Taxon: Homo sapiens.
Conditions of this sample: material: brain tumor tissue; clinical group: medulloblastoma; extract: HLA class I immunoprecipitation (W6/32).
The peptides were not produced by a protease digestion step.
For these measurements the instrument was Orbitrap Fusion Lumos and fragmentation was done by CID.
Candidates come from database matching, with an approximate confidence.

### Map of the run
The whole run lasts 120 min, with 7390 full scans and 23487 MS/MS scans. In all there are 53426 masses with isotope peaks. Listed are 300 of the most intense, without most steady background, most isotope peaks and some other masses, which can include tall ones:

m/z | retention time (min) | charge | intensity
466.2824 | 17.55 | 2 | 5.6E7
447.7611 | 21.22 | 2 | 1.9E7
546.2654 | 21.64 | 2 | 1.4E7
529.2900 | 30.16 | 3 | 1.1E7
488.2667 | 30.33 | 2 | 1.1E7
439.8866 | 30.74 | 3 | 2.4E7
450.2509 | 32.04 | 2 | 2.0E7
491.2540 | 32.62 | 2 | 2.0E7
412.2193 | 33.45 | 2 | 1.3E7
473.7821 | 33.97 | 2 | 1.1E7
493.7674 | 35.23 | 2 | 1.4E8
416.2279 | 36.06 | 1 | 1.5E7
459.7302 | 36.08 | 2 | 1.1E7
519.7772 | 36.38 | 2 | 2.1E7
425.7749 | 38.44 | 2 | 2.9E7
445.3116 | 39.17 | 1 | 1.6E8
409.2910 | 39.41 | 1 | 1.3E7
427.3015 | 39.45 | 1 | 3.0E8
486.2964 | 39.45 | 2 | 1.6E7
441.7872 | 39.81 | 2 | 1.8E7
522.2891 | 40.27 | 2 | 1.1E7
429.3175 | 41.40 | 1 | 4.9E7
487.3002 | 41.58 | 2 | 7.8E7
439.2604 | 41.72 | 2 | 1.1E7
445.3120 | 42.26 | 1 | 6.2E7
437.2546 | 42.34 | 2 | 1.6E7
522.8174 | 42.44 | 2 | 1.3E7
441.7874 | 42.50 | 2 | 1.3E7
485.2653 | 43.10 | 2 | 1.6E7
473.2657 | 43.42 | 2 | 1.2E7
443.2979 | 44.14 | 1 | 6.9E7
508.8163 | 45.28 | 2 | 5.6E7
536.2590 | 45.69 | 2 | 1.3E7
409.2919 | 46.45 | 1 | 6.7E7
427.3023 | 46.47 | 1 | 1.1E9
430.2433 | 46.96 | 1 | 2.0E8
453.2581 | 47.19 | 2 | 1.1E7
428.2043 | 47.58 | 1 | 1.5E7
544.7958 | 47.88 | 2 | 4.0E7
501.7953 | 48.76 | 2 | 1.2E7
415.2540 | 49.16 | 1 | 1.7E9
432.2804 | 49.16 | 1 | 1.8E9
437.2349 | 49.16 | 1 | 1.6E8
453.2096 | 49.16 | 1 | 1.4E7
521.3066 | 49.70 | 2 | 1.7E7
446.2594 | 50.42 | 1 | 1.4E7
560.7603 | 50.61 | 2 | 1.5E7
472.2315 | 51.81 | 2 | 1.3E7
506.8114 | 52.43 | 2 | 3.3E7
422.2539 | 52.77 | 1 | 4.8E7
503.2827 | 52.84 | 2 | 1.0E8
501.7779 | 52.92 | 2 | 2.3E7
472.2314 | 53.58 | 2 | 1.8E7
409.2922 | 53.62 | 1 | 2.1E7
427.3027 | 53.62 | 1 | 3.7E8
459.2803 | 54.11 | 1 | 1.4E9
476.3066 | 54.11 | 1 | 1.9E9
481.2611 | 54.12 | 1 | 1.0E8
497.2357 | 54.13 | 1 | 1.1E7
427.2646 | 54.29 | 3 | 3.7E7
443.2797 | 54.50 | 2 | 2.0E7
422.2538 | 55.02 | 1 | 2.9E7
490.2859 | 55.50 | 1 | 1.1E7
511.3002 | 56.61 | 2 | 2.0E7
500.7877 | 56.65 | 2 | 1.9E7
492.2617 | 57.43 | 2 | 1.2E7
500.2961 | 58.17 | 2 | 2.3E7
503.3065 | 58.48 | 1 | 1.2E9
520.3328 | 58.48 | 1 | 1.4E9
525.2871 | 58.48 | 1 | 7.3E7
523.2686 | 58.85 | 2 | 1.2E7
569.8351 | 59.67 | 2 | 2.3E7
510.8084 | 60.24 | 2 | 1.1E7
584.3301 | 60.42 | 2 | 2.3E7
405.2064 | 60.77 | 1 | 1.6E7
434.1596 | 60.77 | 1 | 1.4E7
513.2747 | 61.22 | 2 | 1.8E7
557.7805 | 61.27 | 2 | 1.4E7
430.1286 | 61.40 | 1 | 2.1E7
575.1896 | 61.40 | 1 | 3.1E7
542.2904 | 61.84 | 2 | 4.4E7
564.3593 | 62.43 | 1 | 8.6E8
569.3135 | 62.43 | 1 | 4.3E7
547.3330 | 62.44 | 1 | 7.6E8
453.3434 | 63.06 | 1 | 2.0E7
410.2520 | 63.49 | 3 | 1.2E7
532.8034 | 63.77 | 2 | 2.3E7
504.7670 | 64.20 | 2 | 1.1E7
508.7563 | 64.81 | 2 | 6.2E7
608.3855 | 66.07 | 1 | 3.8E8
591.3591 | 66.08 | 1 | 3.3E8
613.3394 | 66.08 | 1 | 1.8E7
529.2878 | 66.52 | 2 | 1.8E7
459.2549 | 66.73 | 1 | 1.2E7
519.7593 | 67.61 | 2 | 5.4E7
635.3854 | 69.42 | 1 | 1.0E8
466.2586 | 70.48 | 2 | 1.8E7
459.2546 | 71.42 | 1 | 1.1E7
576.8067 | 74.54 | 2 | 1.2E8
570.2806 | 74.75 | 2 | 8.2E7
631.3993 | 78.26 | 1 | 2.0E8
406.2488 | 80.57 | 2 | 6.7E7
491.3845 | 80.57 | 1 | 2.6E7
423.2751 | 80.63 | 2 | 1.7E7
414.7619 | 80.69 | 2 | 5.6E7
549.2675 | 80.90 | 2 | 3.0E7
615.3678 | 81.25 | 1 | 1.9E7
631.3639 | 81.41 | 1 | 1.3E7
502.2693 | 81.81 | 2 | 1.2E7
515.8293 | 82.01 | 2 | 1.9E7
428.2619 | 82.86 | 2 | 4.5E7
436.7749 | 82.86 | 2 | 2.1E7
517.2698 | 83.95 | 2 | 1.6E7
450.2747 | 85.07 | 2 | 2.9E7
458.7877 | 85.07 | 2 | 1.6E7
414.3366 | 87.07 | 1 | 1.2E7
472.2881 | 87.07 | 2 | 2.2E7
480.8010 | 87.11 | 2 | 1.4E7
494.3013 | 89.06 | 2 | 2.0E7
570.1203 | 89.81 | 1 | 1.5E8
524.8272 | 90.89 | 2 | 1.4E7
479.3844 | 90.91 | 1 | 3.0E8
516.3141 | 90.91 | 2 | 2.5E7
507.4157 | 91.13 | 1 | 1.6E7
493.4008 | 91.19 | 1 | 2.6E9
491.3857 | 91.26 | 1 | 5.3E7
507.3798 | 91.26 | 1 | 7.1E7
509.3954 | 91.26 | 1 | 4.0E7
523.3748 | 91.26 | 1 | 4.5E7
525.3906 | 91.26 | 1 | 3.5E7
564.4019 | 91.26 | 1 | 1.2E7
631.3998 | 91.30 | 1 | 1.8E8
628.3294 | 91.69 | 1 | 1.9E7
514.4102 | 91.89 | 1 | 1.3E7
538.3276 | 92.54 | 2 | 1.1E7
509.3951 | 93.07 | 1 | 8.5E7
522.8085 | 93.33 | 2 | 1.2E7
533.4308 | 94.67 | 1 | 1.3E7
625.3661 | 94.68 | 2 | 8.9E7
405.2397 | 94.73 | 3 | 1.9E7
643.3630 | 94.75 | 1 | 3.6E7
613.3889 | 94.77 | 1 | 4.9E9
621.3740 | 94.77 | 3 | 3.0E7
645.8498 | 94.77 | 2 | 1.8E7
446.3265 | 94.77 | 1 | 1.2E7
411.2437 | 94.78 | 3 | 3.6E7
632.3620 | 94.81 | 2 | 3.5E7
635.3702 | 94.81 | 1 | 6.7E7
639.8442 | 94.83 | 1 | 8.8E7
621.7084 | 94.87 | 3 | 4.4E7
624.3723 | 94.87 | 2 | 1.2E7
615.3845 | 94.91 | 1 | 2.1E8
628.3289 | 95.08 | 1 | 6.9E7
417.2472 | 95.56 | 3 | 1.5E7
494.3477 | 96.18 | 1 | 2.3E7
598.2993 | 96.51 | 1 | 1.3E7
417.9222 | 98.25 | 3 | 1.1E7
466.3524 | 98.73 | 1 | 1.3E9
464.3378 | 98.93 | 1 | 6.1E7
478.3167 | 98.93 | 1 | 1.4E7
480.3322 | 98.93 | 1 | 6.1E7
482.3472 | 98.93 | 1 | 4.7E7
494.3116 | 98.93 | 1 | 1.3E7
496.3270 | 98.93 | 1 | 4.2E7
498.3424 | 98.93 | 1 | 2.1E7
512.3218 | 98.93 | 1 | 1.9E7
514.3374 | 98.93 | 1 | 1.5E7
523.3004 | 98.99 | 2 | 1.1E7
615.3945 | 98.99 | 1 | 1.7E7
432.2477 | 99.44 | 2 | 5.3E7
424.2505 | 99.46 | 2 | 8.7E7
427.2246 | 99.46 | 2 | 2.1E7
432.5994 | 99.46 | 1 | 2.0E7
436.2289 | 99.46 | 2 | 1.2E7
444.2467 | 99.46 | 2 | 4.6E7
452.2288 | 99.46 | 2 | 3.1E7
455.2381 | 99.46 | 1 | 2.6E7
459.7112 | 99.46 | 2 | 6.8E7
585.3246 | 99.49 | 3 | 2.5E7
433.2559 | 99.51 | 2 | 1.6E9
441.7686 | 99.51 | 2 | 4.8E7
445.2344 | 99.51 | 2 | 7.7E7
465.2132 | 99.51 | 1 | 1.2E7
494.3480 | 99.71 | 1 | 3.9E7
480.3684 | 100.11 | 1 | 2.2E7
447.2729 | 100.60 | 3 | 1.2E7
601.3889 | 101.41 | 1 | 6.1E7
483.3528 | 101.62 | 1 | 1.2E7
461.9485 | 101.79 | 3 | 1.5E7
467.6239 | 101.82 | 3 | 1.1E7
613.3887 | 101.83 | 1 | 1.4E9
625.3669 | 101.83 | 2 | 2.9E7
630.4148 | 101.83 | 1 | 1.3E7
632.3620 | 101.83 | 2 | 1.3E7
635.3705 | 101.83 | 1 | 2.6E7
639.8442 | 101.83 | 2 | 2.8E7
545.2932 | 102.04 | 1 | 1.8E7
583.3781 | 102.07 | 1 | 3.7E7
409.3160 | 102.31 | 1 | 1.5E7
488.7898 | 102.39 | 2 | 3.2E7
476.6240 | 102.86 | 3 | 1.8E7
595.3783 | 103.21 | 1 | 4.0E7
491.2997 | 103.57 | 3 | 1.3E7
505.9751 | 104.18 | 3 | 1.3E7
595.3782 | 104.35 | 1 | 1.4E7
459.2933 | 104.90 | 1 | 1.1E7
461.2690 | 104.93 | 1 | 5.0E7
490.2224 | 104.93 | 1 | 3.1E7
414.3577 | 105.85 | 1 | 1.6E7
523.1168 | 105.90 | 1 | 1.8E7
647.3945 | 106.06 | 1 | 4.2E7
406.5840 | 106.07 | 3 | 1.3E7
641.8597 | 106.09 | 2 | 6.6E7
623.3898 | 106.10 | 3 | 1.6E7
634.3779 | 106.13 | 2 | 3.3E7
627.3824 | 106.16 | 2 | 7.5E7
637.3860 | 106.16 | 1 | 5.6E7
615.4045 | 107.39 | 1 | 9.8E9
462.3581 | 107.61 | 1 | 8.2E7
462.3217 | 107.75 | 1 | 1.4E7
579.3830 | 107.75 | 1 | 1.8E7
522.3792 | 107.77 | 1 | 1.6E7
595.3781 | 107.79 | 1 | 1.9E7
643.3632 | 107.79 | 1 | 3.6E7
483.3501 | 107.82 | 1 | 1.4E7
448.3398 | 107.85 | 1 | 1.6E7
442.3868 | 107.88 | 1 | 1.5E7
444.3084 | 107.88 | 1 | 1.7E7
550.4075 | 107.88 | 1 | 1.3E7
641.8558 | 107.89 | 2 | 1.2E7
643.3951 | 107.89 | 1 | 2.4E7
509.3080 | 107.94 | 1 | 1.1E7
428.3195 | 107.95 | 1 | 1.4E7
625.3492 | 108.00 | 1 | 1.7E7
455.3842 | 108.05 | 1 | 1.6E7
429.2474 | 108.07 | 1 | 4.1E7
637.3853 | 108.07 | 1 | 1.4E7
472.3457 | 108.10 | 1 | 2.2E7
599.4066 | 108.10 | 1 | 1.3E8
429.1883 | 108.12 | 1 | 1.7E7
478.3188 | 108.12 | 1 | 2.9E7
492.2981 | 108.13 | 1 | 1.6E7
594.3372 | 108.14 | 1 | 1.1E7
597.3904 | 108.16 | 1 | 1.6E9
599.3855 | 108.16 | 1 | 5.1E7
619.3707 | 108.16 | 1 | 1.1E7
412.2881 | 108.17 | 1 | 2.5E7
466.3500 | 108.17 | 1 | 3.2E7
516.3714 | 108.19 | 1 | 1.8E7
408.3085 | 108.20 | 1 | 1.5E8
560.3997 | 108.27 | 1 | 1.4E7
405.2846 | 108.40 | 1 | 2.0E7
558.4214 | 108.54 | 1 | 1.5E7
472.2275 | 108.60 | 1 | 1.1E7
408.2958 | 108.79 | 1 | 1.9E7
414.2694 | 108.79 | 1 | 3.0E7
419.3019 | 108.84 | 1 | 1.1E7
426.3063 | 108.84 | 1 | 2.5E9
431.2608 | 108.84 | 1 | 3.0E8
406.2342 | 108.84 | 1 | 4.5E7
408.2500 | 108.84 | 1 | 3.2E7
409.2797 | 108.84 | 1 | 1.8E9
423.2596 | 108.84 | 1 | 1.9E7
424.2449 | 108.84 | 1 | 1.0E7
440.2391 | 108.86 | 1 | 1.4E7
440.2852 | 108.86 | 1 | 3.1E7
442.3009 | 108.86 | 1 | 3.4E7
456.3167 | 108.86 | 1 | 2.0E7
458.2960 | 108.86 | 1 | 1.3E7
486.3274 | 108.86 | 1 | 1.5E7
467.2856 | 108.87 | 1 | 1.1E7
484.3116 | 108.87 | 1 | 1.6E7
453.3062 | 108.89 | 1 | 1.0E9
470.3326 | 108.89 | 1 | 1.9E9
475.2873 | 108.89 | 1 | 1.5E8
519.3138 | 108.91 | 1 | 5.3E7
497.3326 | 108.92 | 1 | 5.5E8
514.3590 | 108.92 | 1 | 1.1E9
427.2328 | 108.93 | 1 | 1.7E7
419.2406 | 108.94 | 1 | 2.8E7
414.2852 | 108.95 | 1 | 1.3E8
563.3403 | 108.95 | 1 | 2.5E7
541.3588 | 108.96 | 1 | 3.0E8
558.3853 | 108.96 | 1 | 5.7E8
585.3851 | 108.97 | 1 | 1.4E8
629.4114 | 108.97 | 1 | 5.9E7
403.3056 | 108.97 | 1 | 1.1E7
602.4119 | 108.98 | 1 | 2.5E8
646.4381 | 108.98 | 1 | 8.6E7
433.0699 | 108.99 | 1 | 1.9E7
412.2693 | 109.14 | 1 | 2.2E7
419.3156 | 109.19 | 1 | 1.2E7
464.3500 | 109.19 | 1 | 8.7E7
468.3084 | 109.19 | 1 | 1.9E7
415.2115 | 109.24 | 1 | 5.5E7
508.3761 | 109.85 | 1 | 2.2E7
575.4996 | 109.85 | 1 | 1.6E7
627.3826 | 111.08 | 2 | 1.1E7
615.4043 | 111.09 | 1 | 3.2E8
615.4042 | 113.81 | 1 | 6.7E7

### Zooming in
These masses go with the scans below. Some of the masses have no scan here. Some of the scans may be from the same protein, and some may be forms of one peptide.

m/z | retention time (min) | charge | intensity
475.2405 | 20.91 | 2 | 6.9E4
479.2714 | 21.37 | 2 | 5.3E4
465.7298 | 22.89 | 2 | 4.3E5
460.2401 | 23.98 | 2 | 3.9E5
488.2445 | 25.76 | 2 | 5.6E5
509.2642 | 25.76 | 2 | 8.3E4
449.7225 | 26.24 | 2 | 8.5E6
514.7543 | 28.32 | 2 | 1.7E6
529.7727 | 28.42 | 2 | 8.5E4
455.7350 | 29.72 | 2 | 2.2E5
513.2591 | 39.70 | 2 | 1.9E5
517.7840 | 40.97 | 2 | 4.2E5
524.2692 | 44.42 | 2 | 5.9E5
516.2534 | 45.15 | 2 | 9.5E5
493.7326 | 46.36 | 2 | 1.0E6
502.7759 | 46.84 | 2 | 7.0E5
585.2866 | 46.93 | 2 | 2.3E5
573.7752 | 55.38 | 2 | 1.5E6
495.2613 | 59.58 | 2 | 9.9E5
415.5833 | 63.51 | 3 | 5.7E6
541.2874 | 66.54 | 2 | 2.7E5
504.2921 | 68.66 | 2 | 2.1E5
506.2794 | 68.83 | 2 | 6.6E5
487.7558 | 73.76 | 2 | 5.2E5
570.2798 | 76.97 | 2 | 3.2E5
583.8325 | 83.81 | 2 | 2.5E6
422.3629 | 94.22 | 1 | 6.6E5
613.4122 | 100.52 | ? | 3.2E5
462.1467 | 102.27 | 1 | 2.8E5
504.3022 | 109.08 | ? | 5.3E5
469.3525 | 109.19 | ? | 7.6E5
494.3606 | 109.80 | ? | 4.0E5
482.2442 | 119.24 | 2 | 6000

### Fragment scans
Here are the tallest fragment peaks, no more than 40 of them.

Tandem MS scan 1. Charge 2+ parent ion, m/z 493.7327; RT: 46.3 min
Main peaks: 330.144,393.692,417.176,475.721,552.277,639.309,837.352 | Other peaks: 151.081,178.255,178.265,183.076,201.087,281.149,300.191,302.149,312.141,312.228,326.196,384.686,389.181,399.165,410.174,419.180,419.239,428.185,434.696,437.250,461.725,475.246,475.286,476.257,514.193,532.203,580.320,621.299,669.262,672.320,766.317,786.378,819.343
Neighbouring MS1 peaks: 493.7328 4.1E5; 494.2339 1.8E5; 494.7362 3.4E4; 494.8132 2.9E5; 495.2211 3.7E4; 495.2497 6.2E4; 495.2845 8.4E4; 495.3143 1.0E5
Top candidate: EAFSDHPAI [almost certain]
Protein: CLOCK-interacting pacemaker (CIPC, Q9C0C6)
Matched peaks: 183.076 = b2-H2O; 201.087 = b2; 300.191 = y3; 330.144 = b3-H2O; 384.686 = y7-H2O++; 393.692 = y7++; 417.176 = b4-H2O; 419.180 = b8-H2O++; 419.239 = y4-H2O; 428.185 = b8++; 437.250 = y4; 532.203 = b5-H2O; 552.277 = y5; 621.299 = y6-H2O; 639.309 = y6; 669.262 = b6-H2O; 766.317 = b7-H2O; 786.378 = y7; 837.352 = b8-H2O

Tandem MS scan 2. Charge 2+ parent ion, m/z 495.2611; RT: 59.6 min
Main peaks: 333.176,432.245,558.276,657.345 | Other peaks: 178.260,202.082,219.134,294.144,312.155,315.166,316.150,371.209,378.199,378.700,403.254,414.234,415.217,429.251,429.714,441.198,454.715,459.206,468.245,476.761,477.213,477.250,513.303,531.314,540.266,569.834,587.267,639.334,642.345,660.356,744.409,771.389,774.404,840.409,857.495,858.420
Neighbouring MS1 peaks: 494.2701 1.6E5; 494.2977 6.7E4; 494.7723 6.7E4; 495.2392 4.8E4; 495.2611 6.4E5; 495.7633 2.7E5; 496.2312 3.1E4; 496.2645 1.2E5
Top candidate: ETVEVVNSL [almost certain]
Protein: Caprin-1 (CAPRIN1, Q14444)
Matched peaks: 202.082 = internal-NS; 219.134 = y2; 312.155 = b3-H2O; 315.166 = y3-H2O; 316.150 = y3-NH3; 333.176 = y3; 414.234 = y4-H2O; 415.217 = y4-NH3; 432.245 = y4; 441.198 = b4-H2O; 459.206 = b4; 513.303 = y5-H2O; 531.314 = y5; 540.266 = b5-H2O; 558.276 = b5; 639.334 = b6-H2O; 642.345 = y6-H2O; 657.345 = b6; 660.356 = y6; 771.389 = b7; 840.409 = b8-H2O; 858.420 = b8

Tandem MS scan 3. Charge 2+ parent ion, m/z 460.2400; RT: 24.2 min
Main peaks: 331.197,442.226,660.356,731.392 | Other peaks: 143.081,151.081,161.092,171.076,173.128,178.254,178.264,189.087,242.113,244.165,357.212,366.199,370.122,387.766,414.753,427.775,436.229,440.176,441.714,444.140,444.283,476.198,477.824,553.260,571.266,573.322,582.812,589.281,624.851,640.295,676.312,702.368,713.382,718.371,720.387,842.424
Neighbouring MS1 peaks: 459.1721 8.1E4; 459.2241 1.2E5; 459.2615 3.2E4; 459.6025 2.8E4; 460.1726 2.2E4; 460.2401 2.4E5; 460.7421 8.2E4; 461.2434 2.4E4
Top candidate: STASELSPK [almost certain]
Protein: MAP7 domain-containing protein 1 (MAP7D1, Q3KQU3)
Matched peaks: 161.092 = a2; 171.076 = b2-H2O; 189.087 = b2; 242.113 = b3-H2O; 244.165 = y2; 331.197 = y3; 366.199 = y7++; 444.283 = y4; 476.198 = b5; 571.266 = b6-H2O; 573.322 = y5; 589.281 = b6; 660.356 = y6; 676.312 = b7; 713.382 = y7-H2O; 731.392 = y7

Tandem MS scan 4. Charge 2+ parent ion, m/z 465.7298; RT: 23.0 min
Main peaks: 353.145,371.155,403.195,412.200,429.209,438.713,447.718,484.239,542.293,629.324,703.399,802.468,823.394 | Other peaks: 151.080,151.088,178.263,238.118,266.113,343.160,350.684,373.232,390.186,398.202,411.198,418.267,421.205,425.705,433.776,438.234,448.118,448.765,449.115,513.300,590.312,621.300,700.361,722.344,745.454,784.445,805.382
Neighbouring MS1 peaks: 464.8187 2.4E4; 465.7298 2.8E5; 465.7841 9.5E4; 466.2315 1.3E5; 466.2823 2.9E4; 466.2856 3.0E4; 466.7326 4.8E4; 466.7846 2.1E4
Top candidate: ETASIHTTA [almost certain]
Protein: Trophinin (TRO, Q12816)
Matched peaks: 350.684 = y7++; 371.155 = b4-H2O; 411.198 = y4-H2O; 412.200 = b8-H2O++; 421.205 = b8++; 429.209 = y4; 484.239 = b5-H2O; 542.293 = y5; 621.300 = b6-H2O; 629.324 = y6; 700.361 = y7; 722.344 = b7-H2O; 823.394 = b8-H2O

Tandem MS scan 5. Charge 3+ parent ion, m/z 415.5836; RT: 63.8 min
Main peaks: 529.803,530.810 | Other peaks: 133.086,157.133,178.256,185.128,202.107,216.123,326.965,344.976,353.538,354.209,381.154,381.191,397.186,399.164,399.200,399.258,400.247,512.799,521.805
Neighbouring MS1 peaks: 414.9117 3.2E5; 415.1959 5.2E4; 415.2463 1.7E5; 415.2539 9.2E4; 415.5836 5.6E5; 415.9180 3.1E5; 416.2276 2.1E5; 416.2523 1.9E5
Top candidate: no peptide assigned

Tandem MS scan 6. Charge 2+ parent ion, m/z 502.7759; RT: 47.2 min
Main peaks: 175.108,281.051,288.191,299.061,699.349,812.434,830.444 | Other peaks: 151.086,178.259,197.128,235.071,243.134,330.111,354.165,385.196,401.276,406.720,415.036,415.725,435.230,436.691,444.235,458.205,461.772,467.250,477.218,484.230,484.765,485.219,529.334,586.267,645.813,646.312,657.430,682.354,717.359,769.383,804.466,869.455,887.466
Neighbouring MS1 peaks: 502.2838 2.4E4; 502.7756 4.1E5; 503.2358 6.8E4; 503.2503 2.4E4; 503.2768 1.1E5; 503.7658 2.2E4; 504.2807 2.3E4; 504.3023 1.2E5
Top candidate: EAM[Oxidation]KQILGV [almost certain]
Protein: Caprin-1 (CAPRIN1, Q14444)
Matched peaks: 175.108 = y2; 288.191 = y3; 330.111 = b3-H2O; 401.276 = y4; 406.720 = b7-H2O++; 415.725 = b7++; 435.230 = b8-H2O++; 444.235 = b8++; 458.205 = b4-H2O; 529.334 = y5; 586.267 = b5-H2O; 657.430 = y6; 699.349 = b6-H2O; 717.359 = b6; 804.466 = y7; 812.434 = b7-H2O; 830.444 = b7; 869.455 = b8-H2O; 887.466 = b8

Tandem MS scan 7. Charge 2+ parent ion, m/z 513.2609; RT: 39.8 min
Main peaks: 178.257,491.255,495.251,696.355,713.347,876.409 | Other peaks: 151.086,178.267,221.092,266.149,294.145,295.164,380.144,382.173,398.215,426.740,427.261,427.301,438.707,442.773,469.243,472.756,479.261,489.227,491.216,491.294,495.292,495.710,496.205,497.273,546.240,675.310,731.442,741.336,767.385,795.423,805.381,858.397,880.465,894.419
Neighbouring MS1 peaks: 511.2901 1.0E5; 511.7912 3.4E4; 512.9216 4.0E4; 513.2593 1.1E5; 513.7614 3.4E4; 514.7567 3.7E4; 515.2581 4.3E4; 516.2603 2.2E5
Top candidate: ETVGKTDYI [almost certain]
Protein: Microtubule-associated protein 4 (MAP4, P27816)
Matched peaks: 295.164 = y2; 380.144 = internal-TDY; 398.215 = y7++; 438.707 = b8-H2O++; 497.273 = b5-H2O; 696.355 = y6; 713.347 = b7-H2O; 795.423 = y7; 876.409 = b8-H2O; 894.419 = b8

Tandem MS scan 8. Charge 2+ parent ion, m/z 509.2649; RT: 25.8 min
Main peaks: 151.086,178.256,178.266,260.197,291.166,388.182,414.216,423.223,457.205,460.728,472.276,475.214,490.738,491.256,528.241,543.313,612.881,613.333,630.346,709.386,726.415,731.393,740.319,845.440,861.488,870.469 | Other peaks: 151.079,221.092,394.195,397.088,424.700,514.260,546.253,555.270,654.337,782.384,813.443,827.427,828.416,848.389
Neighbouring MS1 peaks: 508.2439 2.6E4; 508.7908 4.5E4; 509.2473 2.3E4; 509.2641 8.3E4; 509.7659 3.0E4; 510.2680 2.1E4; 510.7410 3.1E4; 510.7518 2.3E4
Top candidate: ATNTSAPDLK [almost certain]
Protein: Microtubule-associated protein 4 (MAP4, P27816)
Matched peaks: 260.197 = y2; 388.182 = b4; 414.216 = y8-H2O++; 423.223 = y8++; 457.205 = b5-H2O; 472.276 = y4; 475.214 = b5; 528.241 = b6-H2O; 543.313 = y5; 546.253 = b6; 630.346 = y6; 731.393 = y7; 740.319 = b8-H2O; 827.427 = y8-H2O; 828.416 = y8-NH3; 845.440 = y8

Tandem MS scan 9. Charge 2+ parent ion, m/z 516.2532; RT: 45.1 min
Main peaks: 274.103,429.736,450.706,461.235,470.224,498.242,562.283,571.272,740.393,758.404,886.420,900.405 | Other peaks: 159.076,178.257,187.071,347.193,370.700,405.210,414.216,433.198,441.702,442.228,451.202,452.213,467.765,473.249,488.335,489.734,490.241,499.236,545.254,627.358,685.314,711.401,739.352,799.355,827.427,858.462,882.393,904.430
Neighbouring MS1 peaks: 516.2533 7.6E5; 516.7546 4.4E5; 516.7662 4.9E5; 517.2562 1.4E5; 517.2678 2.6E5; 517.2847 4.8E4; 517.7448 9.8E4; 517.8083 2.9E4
Top candidate: DASPVTNNTI [almost certain]
Protein: Transcription intermediary factor 1-alpha (TRIM24, O15164)
Matched peaks: 159.076 = a2; 187.071 = b2; 274.103 = b3; 347.193 = y3; 442.228 = a5; 452.213 = b5-H2O; 461.235 = y4; 470.224 = b5; 545.254 = y5-NH3; 562.283 = y5; 571.272 = b6; 685.314 = b7; 740.393 = y7-H2O; 758.404 = y7; 799.355 = b8; 827.427 = y8-H2O; 882.393 = b9-H2O; 900.405 = b9

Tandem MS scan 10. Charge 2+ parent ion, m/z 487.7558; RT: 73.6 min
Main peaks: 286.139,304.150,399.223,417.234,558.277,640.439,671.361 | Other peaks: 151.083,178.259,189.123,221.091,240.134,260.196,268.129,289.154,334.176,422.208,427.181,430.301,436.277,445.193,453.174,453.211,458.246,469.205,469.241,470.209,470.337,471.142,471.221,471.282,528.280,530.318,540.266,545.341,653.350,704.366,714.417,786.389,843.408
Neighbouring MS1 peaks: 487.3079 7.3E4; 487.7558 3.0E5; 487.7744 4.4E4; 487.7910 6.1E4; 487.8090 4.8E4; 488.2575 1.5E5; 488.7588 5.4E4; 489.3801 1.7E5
Top candidate: EVSEIIDGL [almost certain]
Protein: Nuclear receptor corepressor 2 (NCOR2, Q9Y618)
Matched peaks: 189.123 = y2; 286.139 = y3-H2O; 304.150 = y3; 399.223 = y4-H2O; 417.234 = y4; 427.181 = b4-H2O; 445.193 = b4; 530.318 = y5; 540.266 = b5-H2O; 558.277 = b5; 653.350 = b6-H2O; 671.361 = b6; 786.389 = b7; 843.408 = b8

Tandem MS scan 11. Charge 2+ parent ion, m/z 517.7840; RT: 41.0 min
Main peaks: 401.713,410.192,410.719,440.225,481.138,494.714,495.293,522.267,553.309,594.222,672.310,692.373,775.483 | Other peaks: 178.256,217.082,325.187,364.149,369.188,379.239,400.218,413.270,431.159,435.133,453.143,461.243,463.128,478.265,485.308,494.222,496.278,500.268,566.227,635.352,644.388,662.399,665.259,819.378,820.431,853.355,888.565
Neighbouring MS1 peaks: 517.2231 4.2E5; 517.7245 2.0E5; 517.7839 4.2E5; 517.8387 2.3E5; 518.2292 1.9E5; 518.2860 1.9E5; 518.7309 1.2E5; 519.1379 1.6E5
Top candidate: ITQGIPRSY [almost certain]
Protein: Nuclear receptor corepressor 2 (NCOR2, Q9Y618)
Matched peaks: 325.187 = b3-H2O; 400.218 = b4; 401.713 = y7-H2O++; 410.719 = y7++; 461.243 = y8++; 495.293 = b5-H2O; 496.278 = b5-NH3; 522.267 = y4; 635.352 = y5; 692.373 = y6; 820.431 = y7

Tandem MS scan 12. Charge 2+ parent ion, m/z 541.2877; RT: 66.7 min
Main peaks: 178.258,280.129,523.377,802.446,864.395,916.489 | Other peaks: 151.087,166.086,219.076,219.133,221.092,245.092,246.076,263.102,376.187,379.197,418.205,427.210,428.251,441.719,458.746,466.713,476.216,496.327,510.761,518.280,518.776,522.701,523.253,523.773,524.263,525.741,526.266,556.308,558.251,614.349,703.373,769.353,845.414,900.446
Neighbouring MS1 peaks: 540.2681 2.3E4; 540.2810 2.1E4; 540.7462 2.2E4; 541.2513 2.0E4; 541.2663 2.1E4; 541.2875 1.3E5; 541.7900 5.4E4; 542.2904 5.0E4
Top candidate: KALDQFVNF [almost certain]
Protein: Structural maintenance of chromosomes protein 3 (SMC3, Q9UQE7)
Matched peaks: 166.086 = y1; 263.102 = y2-NH3; 280.129 = y2; 379.197 = y3; 428.251 = b4; 458.746 = b8++; 526.266 = y4; 556.308 = b5; 703.373 = b6; 769.353 = y6; 802.446 = b7; 916.489 = b8

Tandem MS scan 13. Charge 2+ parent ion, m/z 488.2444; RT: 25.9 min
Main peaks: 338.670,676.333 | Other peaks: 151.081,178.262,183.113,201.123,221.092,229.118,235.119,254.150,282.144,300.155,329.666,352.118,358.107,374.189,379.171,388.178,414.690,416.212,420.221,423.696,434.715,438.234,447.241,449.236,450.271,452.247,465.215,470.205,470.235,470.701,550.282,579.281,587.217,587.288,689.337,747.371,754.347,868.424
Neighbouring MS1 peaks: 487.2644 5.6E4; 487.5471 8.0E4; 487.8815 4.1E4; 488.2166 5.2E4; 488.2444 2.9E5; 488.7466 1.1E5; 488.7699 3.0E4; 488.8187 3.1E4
Top candidate: EVAPVKDM[Oxidation]A [almost certain]
Protein: Microtubule-associated protein 4 (MAP4, P27816)
Matched peaks: 201.123 = a2; 229.118 = b2; 282.144 = b3-H2O; 300.155 = b3; 329.666 = y6-H2O++; 338.670 = y6++; 352.118 = y3; 374.189 = y7++; 416.212 = y4-CH4SO; 434.715 = b8-H2O++; 579.281 = y5; 587.288 = internal-PVKDM[Oxidation]; 676.333 = y6; 747.371 = y7; 868.424 = b8-H2O

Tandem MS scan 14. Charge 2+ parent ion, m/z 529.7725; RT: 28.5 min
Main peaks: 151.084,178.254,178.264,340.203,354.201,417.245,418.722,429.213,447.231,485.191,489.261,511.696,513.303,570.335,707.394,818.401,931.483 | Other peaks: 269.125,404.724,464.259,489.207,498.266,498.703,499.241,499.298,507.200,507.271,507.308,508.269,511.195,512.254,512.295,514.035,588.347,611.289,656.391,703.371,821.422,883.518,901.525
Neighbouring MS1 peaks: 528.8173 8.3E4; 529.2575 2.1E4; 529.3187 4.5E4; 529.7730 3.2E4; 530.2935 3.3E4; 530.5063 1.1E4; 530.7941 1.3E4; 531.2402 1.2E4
Top candidate: RTIQAHEGF [almost certain]
Protein: DDB1- and CUL4-associated factor 13 (DCAF13, Q9NV06)
Matched peaks: 354.201 = b6++; 418.722 = b7++; 447.231 = b8++; 489.207 = y4; 499.298 = b4; 570.335 = b5; 707.394 = b6

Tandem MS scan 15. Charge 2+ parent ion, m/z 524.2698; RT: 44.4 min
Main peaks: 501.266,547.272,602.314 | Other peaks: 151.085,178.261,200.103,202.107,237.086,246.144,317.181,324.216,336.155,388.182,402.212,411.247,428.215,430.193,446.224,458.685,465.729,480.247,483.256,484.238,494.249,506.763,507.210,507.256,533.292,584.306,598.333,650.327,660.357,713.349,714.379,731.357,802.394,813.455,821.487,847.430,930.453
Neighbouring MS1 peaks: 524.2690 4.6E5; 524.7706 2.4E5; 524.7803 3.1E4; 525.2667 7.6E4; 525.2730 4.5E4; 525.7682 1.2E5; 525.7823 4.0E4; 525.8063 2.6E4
Top candidate: STAQITEAQV [almost certain]
Protein: Prion-like protein doppel (PRND, Q9UKY0)
Matched peaks: 200.103 = internal-AQ; 246.144 = y2; 317.181 = y3; 388.182 = b4; 428.215 = y4-H2O; 430.193 = internal-TEAQ; 446.224 = y4; 483.256 = b5-H2O; 484.238 = b5-NH3; 501.266 = b5; 547.272 = y5; 584.306 = b6-H2O; 602.314 = b6; 660.357 = y6; 713.349 = b7-H2O; 731.357 = b7; 802.394 = b8; 930.453 = b9

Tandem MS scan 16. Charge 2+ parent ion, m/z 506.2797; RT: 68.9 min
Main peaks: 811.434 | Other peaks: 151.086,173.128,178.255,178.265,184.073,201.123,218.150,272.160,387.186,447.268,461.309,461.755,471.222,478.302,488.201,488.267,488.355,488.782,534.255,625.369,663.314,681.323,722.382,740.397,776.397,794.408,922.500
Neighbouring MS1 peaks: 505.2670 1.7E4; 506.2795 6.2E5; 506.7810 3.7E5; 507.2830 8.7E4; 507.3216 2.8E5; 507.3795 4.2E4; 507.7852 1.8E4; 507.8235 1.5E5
Top candidate: TVADFFIKA [almost certain]
Protein: Intermembrane lipid transfer protein VPS13C (VPS13C, Q709C8)
Matched peaks: 173.128 = a2; 201.123 = b2; 218.150 = y2; 272.160 = b3; 387.186 = b4; 461.755 = b8++; 478.302 = y4; 534.255 = b5; 625.369 = y5; 663.314 = b6-H2O; 681.323 = b6; 722.382 = y6-H2O; 740.397 = y6; 776.397 = b7-H2O; 794.408 = b7; 811.434 = y7; 922.500 = b8

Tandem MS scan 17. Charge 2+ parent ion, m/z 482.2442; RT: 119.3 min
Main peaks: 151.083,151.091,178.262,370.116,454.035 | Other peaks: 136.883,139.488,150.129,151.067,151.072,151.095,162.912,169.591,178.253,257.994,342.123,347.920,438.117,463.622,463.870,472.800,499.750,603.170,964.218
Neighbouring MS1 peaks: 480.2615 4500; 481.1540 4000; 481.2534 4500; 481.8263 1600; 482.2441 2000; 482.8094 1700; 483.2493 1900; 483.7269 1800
Top candidate: no peptide assigned

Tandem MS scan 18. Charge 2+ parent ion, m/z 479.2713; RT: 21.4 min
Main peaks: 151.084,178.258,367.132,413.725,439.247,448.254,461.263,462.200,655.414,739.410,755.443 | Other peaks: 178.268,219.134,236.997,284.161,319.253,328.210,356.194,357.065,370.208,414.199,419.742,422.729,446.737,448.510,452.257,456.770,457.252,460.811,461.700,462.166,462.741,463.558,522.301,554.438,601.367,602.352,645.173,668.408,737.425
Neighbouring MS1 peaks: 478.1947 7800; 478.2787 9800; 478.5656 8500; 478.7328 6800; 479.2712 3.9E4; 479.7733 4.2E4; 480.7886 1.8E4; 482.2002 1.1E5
Top candidate: TTSKAIHSI [almost certain]
Protein: CST complex subunit STN1 (STN1, Q9H668)
Matched peaks: 219.134 = y2; 356.194 = y3; 370.208 = b7++; 413.725 = b8++; 419.742 = y8-H2O++; 522.301 = y5-H2O; 602.352 = b6; 668.408 = y6; 737.425 = y7-H2O; 739.410 = b7; 755.443 = y7

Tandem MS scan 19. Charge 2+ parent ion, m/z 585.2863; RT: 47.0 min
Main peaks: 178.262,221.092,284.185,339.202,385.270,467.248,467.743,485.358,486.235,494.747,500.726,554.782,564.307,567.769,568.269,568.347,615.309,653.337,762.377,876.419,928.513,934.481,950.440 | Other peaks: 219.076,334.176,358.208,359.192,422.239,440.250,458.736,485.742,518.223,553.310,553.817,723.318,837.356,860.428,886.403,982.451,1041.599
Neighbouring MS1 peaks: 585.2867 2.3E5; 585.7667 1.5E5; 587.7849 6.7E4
Top candidate: M[Oxidation]SLRLNEQY [more likely than not]
Protein: Caprin-1 (CAPRIN1, Q14444), if the peptide is right
Matched peaks: 485.742 = b8-H2O++; 486.235 = b8-NH3++; 494.747 = b8++; 860.428 = b7

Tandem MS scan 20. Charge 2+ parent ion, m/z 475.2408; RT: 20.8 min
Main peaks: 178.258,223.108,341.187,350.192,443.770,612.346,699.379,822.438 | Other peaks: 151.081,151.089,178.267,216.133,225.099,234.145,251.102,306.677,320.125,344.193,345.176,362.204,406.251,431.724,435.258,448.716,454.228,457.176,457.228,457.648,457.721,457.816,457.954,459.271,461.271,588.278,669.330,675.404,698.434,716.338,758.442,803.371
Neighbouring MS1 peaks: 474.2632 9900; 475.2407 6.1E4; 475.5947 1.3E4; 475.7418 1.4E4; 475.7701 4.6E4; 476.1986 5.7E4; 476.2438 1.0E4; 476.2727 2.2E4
Top candidate: SYSHIQSK [almost certain]
Protein: Microtubule-associated protein 4 (MAP4, P27816)
Matched peaks: 216.133 = y2-H2O; 223.108 = a2; 225.099 = internal-SH; 234.145 = y2; 251.102 = b2; 306.677 = y5++; 320.125 = b3-H2O; 341.187 = y6-H2O++; 344.193 = y3-H2O; 345.176 = y3-NH3; 350.192 = y6++; 362.204 = y3; 431.724 = y7++; 588.278 = b5; 612.346 = y5; 699.379 = y6; 716.338 = b6; 803.371 = b7

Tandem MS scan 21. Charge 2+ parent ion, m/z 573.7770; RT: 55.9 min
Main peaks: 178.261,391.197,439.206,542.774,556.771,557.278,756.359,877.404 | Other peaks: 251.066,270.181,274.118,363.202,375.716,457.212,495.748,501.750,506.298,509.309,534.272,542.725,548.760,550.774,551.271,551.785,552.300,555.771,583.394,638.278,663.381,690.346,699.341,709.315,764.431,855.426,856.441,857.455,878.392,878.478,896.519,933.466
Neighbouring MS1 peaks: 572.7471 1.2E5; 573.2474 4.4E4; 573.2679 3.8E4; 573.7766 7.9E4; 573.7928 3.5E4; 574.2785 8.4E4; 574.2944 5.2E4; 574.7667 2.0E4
Top candidate: GSFVGELM[Oxidation]YK [almost certain]
Protein: Electrogenic aspartate/glutamate antiporter SLC25A13, mitochondrial (SLC25A13, Q9UJS0)
Matched peaks: 274.118 = b3-H2O; 363.202 = a4; 391.197 = b4; 457.212 = y3; 501.750 = y8++; 506.298 = y4-CH4SO; 690.346 = b7; 699.341 = y5; 756.359 = y6; 855.426 = y7

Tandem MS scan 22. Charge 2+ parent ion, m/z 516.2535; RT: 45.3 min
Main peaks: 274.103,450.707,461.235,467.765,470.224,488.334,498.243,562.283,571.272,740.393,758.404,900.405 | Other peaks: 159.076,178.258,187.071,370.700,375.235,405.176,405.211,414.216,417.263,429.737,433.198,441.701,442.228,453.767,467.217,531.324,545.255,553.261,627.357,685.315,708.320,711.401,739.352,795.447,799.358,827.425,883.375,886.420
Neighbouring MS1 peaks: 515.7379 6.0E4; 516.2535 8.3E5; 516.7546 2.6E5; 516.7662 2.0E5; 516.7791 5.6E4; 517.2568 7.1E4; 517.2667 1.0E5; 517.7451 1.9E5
Same precursor as scan 9 and at about the same time. The peaks in common include that scan's b5, b6, b7, b8, b9, y4, y5 and y7.
Top candidate: DASPVTNNTI [almost certain]
Protein: Transcription intermediary factor 1-alpha (TRIM24, O15164)
Matched peaks: 159.076 = a2; 187.071 = b2; 274.103 = b3; 442.228 = a5; 461.235 = y4; 470.224 = b5; 545.255 = y5-NH3; 553.261 = b6-H2O; 562.283 = y5; 571.272 = b6; 685.315 = b7; 740.393 = y7-H2O; 758.404 = y7; 799.358 = b8; 827.425 = y8-H2O; 883.375 = b9-NH3; 900.405 = b9

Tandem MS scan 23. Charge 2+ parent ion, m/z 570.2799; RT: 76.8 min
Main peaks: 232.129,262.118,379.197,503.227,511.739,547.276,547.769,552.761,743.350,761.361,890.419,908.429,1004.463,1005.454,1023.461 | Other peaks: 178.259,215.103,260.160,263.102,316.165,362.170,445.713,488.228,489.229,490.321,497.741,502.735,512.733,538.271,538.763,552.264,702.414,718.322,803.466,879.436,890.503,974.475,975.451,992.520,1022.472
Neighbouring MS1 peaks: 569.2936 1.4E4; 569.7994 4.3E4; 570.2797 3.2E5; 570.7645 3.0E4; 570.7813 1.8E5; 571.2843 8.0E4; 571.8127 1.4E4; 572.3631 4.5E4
Top candidate: EAFHYIFNV [highly likely]
Protein: Gamma-adducin (ADD3, Q9UEY8)
Matched peaks: 215.103 = y2-NH3; 232.129 = y2; 262.118 = internal-FN; 362.170 = y3-NH3; 379.197 = y3; 445.713 = b7-H2O++; 502.735 = b8-H2O++; 503.227 = b8-NH3++; 511.739 = b8++; 743.350 = b6-H2O; 761.361 = b6; 890.419 = b7-H2O; 908.429 = b7; 1004.463 = b8-H2O; 1005.454 = b8-NH3; 1022.472 = b8

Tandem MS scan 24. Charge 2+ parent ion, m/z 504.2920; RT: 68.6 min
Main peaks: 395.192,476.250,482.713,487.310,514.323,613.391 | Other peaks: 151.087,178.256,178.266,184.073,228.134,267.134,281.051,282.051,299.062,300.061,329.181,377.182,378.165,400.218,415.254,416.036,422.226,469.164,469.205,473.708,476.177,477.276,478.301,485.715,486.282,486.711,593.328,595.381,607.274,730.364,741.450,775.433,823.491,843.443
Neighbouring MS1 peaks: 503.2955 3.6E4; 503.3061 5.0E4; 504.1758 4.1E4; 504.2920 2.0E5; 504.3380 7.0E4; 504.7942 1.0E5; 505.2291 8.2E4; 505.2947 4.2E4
Top candidate: ITTVVVQTF [almost certain]
Protein: AP-4 complex subunit beta-1 (AP4B1, Q9Y6B7)
Matched peaks: 228.134 = internal-VQ; 267.134 = y2; 329.181 = internal-VQT; 377.182 = y3-H2O; 378.165 = y3-NH3; 395.192 = y3; 415.254 = b4; 476.250 = y4-H2O; 514.323 = b5; 593.328 = y5; 595.381 = b6-H2O; 613.391 = b6; 741.450 = b7; 775.433 = y7-H2O

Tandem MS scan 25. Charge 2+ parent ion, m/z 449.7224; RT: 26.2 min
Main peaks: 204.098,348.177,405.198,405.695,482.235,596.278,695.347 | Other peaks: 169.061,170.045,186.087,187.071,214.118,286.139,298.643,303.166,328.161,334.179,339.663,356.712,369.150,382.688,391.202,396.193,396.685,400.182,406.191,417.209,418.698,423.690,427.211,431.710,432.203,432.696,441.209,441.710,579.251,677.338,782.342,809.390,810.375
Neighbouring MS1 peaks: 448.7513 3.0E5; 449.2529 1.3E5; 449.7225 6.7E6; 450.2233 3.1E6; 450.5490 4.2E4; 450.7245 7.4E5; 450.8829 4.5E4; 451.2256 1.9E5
Top candidate: HSSGINVNA [almost certain]
Protein: Caprin-1 (CAPRIN1, Q14444)
Matched peaks: 186.087 = y2-H2O; 187.071 = y2-NH3; 204.098 = y2; 214.118 = internal-NV; 286.139 = y3-NH3; 298.643 = b6++; 303.166 = y3; 328.161 = internal-NVN; 339.663 = b7-NH3++; 348.177 = b7++; 369.150 = b4; 396.193 = b8-H2O++; 396.685 = b8-NH3++; 400.182 = y4-NH3; 405.198 = b8++; 417.209 = y4; 441.209 = precursor-NH3++; 482.235 = b5; 579.251 = b6-NH3; 596.278 = b6; 677.338 = b7-H2O; 695.347 = b7; 809.390 = b8

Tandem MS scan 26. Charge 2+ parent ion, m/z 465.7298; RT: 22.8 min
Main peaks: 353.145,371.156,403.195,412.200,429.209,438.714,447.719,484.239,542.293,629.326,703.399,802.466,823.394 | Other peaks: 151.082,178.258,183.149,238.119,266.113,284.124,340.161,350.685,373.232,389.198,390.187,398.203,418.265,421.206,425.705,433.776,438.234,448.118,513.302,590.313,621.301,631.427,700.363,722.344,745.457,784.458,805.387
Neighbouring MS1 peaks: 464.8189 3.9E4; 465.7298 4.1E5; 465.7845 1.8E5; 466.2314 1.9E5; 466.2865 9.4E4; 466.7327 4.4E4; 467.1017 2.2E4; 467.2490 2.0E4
Same precursor as scan 4 and at about the same time. Recurring here: scan 4's b8++, y4, y5, y6, y7 and y7++.
Top candidate: ETASIHTTA [almost certain]
Protein: Trophinin (TRO, Q12816)
Matched peaks: 284.124 = b3-H2O; 340.161 = internal-HTT; 350.685 = y7++; 371.156 = b4-H2O; 412.200 = b8-H2O++; 421.206 = b8++; 429.209 = y4; 484.239 = b5-H2O; 542.293 = y5; 621.301 = b6-H2O; 629.326 = y6; 700.363 = y7; 722.344 = b7-H2O; 823.394 = b8-H2O

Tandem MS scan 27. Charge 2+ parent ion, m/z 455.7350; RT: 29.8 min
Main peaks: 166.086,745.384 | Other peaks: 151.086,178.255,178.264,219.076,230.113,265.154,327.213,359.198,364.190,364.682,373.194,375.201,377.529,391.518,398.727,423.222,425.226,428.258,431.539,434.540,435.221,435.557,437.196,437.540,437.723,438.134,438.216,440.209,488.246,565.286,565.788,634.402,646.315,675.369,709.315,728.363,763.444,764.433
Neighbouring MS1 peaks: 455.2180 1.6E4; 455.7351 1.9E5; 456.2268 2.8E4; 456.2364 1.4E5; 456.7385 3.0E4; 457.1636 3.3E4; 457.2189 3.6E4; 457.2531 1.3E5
Top candidate: KSNGTSAVF [more likely than not]
Protein: Muscleblind-like protein 2 (MBNL2, Q5VZF2), if the peptide is right
Matched peaks: 166.086 = y1; 265.154 = y2; 364.190 = b8-H2O++; 364.682 = b8-NH3++; 373.194 = b8++; 423.222 = y4; 488.246 = b5; 646.315 = b7; 728.363 = b8-NH3; 745.384 = b8

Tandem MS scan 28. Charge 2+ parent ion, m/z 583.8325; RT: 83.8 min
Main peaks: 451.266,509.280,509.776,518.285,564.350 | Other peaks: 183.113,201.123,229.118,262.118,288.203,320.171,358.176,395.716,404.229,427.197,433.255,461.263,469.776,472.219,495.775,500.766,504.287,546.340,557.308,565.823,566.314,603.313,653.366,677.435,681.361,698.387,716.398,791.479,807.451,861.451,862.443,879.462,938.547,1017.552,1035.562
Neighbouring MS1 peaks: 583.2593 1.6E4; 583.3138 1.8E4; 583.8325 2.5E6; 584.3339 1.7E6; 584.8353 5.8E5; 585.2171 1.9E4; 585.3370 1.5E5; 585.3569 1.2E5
Top candidate: EVLNFLLRY [highly likely]
Protein: AP-4 complex subunit beta-1 (AP4B1, Q9Y6B7)
Matched peaks: 201.123 = a2; 229.118 = b2; 320.171 = y2-H2O; 433.255 = y3-H2O; 451.266 = y3; 461.263 = y7-NH3++; 469.776 = y7++; 546.340 = y4-H2O; 564.350 = y4; 603.313 = b5; 698.387 = b6-H2O; 716.398 = b6; 938.547 = y7

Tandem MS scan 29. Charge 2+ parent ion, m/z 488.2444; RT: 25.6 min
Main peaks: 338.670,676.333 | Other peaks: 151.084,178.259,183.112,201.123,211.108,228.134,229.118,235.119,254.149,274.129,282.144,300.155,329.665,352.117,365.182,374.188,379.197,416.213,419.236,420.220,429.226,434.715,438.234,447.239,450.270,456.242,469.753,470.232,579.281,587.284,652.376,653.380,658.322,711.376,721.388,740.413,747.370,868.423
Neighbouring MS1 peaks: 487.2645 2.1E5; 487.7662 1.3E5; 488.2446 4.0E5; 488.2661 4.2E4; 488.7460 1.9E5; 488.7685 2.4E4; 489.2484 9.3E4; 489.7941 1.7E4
The same precursor as scan 13 and at about the same time. Recurring here: that scan's b2, b3, y3, y5, y6, y6++, y7 and y7++.
Top candidate: EVAPVKDM[Oxidation]A [almost certain]
Protein: Microtubule-associated protein 4 (MAP4, P27816)
Matched peaks: 201.123 = a2; 211.108 = b2-H2O; 229.118 = b2; 282.144 = b3-H2O; 300.155 = b3; 329.665 = y6-H2O++; 338.670 = y6++; 352.117 = y3; 365.182 = y7-H2O++; 374.188 = y7++; 379.197 = b4-H2O; 416.213 = y4-CH4SO; 434.715 = b8-H2O++; 456.242 = precursor-CH4SO++; 579.281 = y5; 587.284 = internal-PVKDM[Oxidation]; 658.322 = y6-H2O; 676.333 = y6; 721.388 = b7-H2O; 747.370 = y7; 868.423 = b8-H2O

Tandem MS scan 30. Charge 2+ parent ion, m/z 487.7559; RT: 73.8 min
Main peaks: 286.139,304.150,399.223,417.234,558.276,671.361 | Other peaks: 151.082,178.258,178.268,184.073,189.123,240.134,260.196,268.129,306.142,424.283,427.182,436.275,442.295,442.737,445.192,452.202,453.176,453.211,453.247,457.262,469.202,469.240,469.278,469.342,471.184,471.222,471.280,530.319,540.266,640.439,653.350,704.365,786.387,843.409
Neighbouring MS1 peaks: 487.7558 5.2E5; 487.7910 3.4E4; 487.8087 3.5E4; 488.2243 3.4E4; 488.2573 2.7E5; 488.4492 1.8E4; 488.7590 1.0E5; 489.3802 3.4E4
Same precursor as scan 10 and at about the same time. Shared peaks include that scan's b5, b6, b7, b8, y2, y3, y4 and y5.
Top candidate: EVSEIIDGL [almost certain]
Protein: Nuclear receptor corepressor 2 (NCOR2, Q9Y618)
Matched peaks: 189.123 = y2; 286.139 = y3-H2O; 304.150 = y3; 399.223 = y4-H2O; 417.234 = y4; 427.182 = b4-H2O; 445.192 = b4; 530.319 = y5; 540.266 = b5-H2O; 558.276 = b5; 653.350 = b6-H2O; 671.361 = b6; 786.387 = b7; 843.409 = b8

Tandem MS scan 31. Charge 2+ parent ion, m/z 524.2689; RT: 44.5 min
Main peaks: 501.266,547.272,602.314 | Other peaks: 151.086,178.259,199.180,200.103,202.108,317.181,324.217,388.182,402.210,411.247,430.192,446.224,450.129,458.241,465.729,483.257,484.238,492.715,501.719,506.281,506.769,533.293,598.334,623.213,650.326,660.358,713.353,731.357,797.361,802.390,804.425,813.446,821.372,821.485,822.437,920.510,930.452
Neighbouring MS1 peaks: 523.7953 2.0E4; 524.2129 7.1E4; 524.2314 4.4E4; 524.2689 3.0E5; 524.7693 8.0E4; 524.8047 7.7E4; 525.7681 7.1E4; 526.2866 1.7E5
The same precursor as scan 15 and at about the same time. Recurring here: that scan's b6, b7, b8, b9, y3, y4, y5 and y6.
Top candidate: STAQITEAQV [almost certain]
Protein: Prion-like protein doppel (PRND, Q9UKY0)
Matched peaks: 200.103 = internal-AQ; 317.181 = y3; 388.182 = b4; 430.192 = internal-TEAQ; 446.224 = y4; 483.257 = b5-H2O; 484.238 = b5-NH3; 501.266 = b5; 547.272 = y5; 602.314 = b6; 660.358 = y6; 731.357 = b7; 802.390 = b8; 930.452 = b9

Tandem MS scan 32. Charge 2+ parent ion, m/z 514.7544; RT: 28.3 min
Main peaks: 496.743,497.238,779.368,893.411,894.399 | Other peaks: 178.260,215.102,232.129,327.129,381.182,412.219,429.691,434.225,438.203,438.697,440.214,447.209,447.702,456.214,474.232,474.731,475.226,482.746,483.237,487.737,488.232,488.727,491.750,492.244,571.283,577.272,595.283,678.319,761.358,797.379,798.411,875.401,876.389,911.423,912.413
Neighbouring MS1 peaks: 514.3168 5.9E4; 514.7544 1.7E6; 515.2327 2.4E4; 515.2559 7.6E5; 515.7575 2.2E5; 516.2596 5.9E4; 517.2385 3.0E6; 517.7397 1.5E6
Top candidate: ETNLHTTNV [almost certain]
Protein: Bone morphogenetic protein receptor type-2 (BMPR2, Q13873)
Matched peaks: 215.102 = y2-NH3; 232.129 = y2; 327.129 = b3-H2O; 434.225 = y4; 440.214 = b4-H2O; 447.209 = b8-H2O++; 447.702 = b8-NH3++; 456.214 = b8++; 571.283 = y5; 577.272 = b5-H2O; 595.283 = b5; 678.319 = b6-H2O; 779.368 = b7-H2O; 797.379 = b7; 798.411 = y7; 893.411 = b8-H2O; 894.399 = b8-NH3; 911.423 = b8

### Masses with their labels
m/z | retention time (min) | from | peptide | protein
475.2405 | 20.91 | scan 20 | SYSHIQSK | MAP4
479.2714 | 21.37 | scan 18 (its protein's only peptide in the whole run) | TTSKAIHSI | STN1 (rests on one peptide)
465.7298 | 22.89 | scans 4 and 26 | ETASIHTTA | TRO
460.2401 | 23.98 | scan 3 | STASELSPK | MAP7D1
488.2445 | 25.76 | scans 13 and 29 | EVAPVKDM[Oxidation]A | MAP4
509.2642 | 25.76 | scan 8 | ATNTSAPDLK | MAP4
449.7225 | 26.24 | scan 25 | HSSGINVNA | CAPRIN1
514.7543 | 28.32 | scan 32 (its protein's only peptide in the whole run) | ETNLHTTNV | BMPR2 (rests on one peptide)
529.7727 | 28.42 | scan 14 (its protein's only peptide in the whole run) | RTIQAHEGF | DCAF13 (rests on one peptide)
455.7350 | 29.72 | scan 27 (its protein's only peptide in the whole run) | KSNGTSAVF (uncertain) | MBNL2, if the peptide is right (rests on one peptide)
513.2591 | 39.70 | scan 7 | ETVGKTDYI | MAP4
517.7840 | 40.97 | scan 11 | ITQGIPRSY | NCOR2
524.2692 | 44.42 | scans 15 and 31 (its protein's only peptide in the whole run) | STAQITEAQV | PRND (rests on one peptide)
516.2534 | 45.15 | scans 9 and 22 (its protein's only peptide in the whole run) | DASPVTNNTI | TRIM24 (rests on one peptide)
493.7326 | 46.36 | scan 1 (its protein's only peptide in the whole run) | EAFSDHPAI | CIPC (rests on one peptide)
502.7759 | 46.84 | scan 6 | EAM[Oxidation]KQILGV | CAPRIN1
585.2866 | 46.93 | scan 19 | M[Oxidation]SLRLNEQY (uncertain) | CAPRIN1, if the peptide is right
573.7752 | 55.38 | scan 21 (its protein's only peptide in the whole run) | GSFVGELM[Oxidation]YK | SLC25A13 (rests on one peptide)
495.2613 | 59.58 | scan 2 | ETVEVVNSL | CAPRIN1
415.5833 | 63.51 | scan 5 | unknown | -
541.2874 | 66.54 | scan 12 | KALDQFVNF | SMC3
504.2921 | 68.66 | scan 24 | ITTVVVQTF | AP4B1
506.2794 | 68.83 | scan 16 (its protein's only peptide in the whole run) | TVADFFIKA | VPS13C (rests on one peptide)
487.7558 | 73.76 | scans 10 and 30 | EVSEIIDGL | NCOR2
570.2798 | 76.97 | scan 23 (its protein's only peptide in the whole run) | EAFHYIFNV | ADD3 (rests on one peptide)
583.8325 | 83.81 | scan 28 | EVLNFLLRY | AP4B1
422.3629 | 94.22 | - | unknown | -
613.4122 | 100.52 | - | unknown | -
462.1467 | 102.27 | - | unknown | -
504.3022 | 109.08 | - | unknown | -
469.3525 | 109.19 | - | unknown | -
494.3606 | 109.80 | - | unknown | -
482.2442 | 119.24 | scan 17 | unknown | -

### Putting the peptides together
- Scans 2, 6 and 25: 3 peptides of Caprin-1 (CAPRIN1, Q14444). These scans cover residues 52-60, 319-327 and 502-510 of its 709 residues. Scan 19 may belong here too.
- Scans 7, 8, 13, 20 and 29: 4 peptides of Microtubule-associated protein 4 (MAP4, P27816). These scans cover residues 40-48, 471-479, 924-933 and 1000-1007 of its 1152 residues.
- Scans 10, 11 and 30: 2 peptides of Nuclear receptor corepressor 2 (NCOR2, Q9Y618). These scans cover residues 371-379 and 1355-1363 of its 2514 residues.
- Scans 24 and 28: 2 peptides of AP-4 complex subunit beta-1 (AP4B1, Q9Y6B7). These scans cover residues 217-225 and 397-405 of its 739 residues.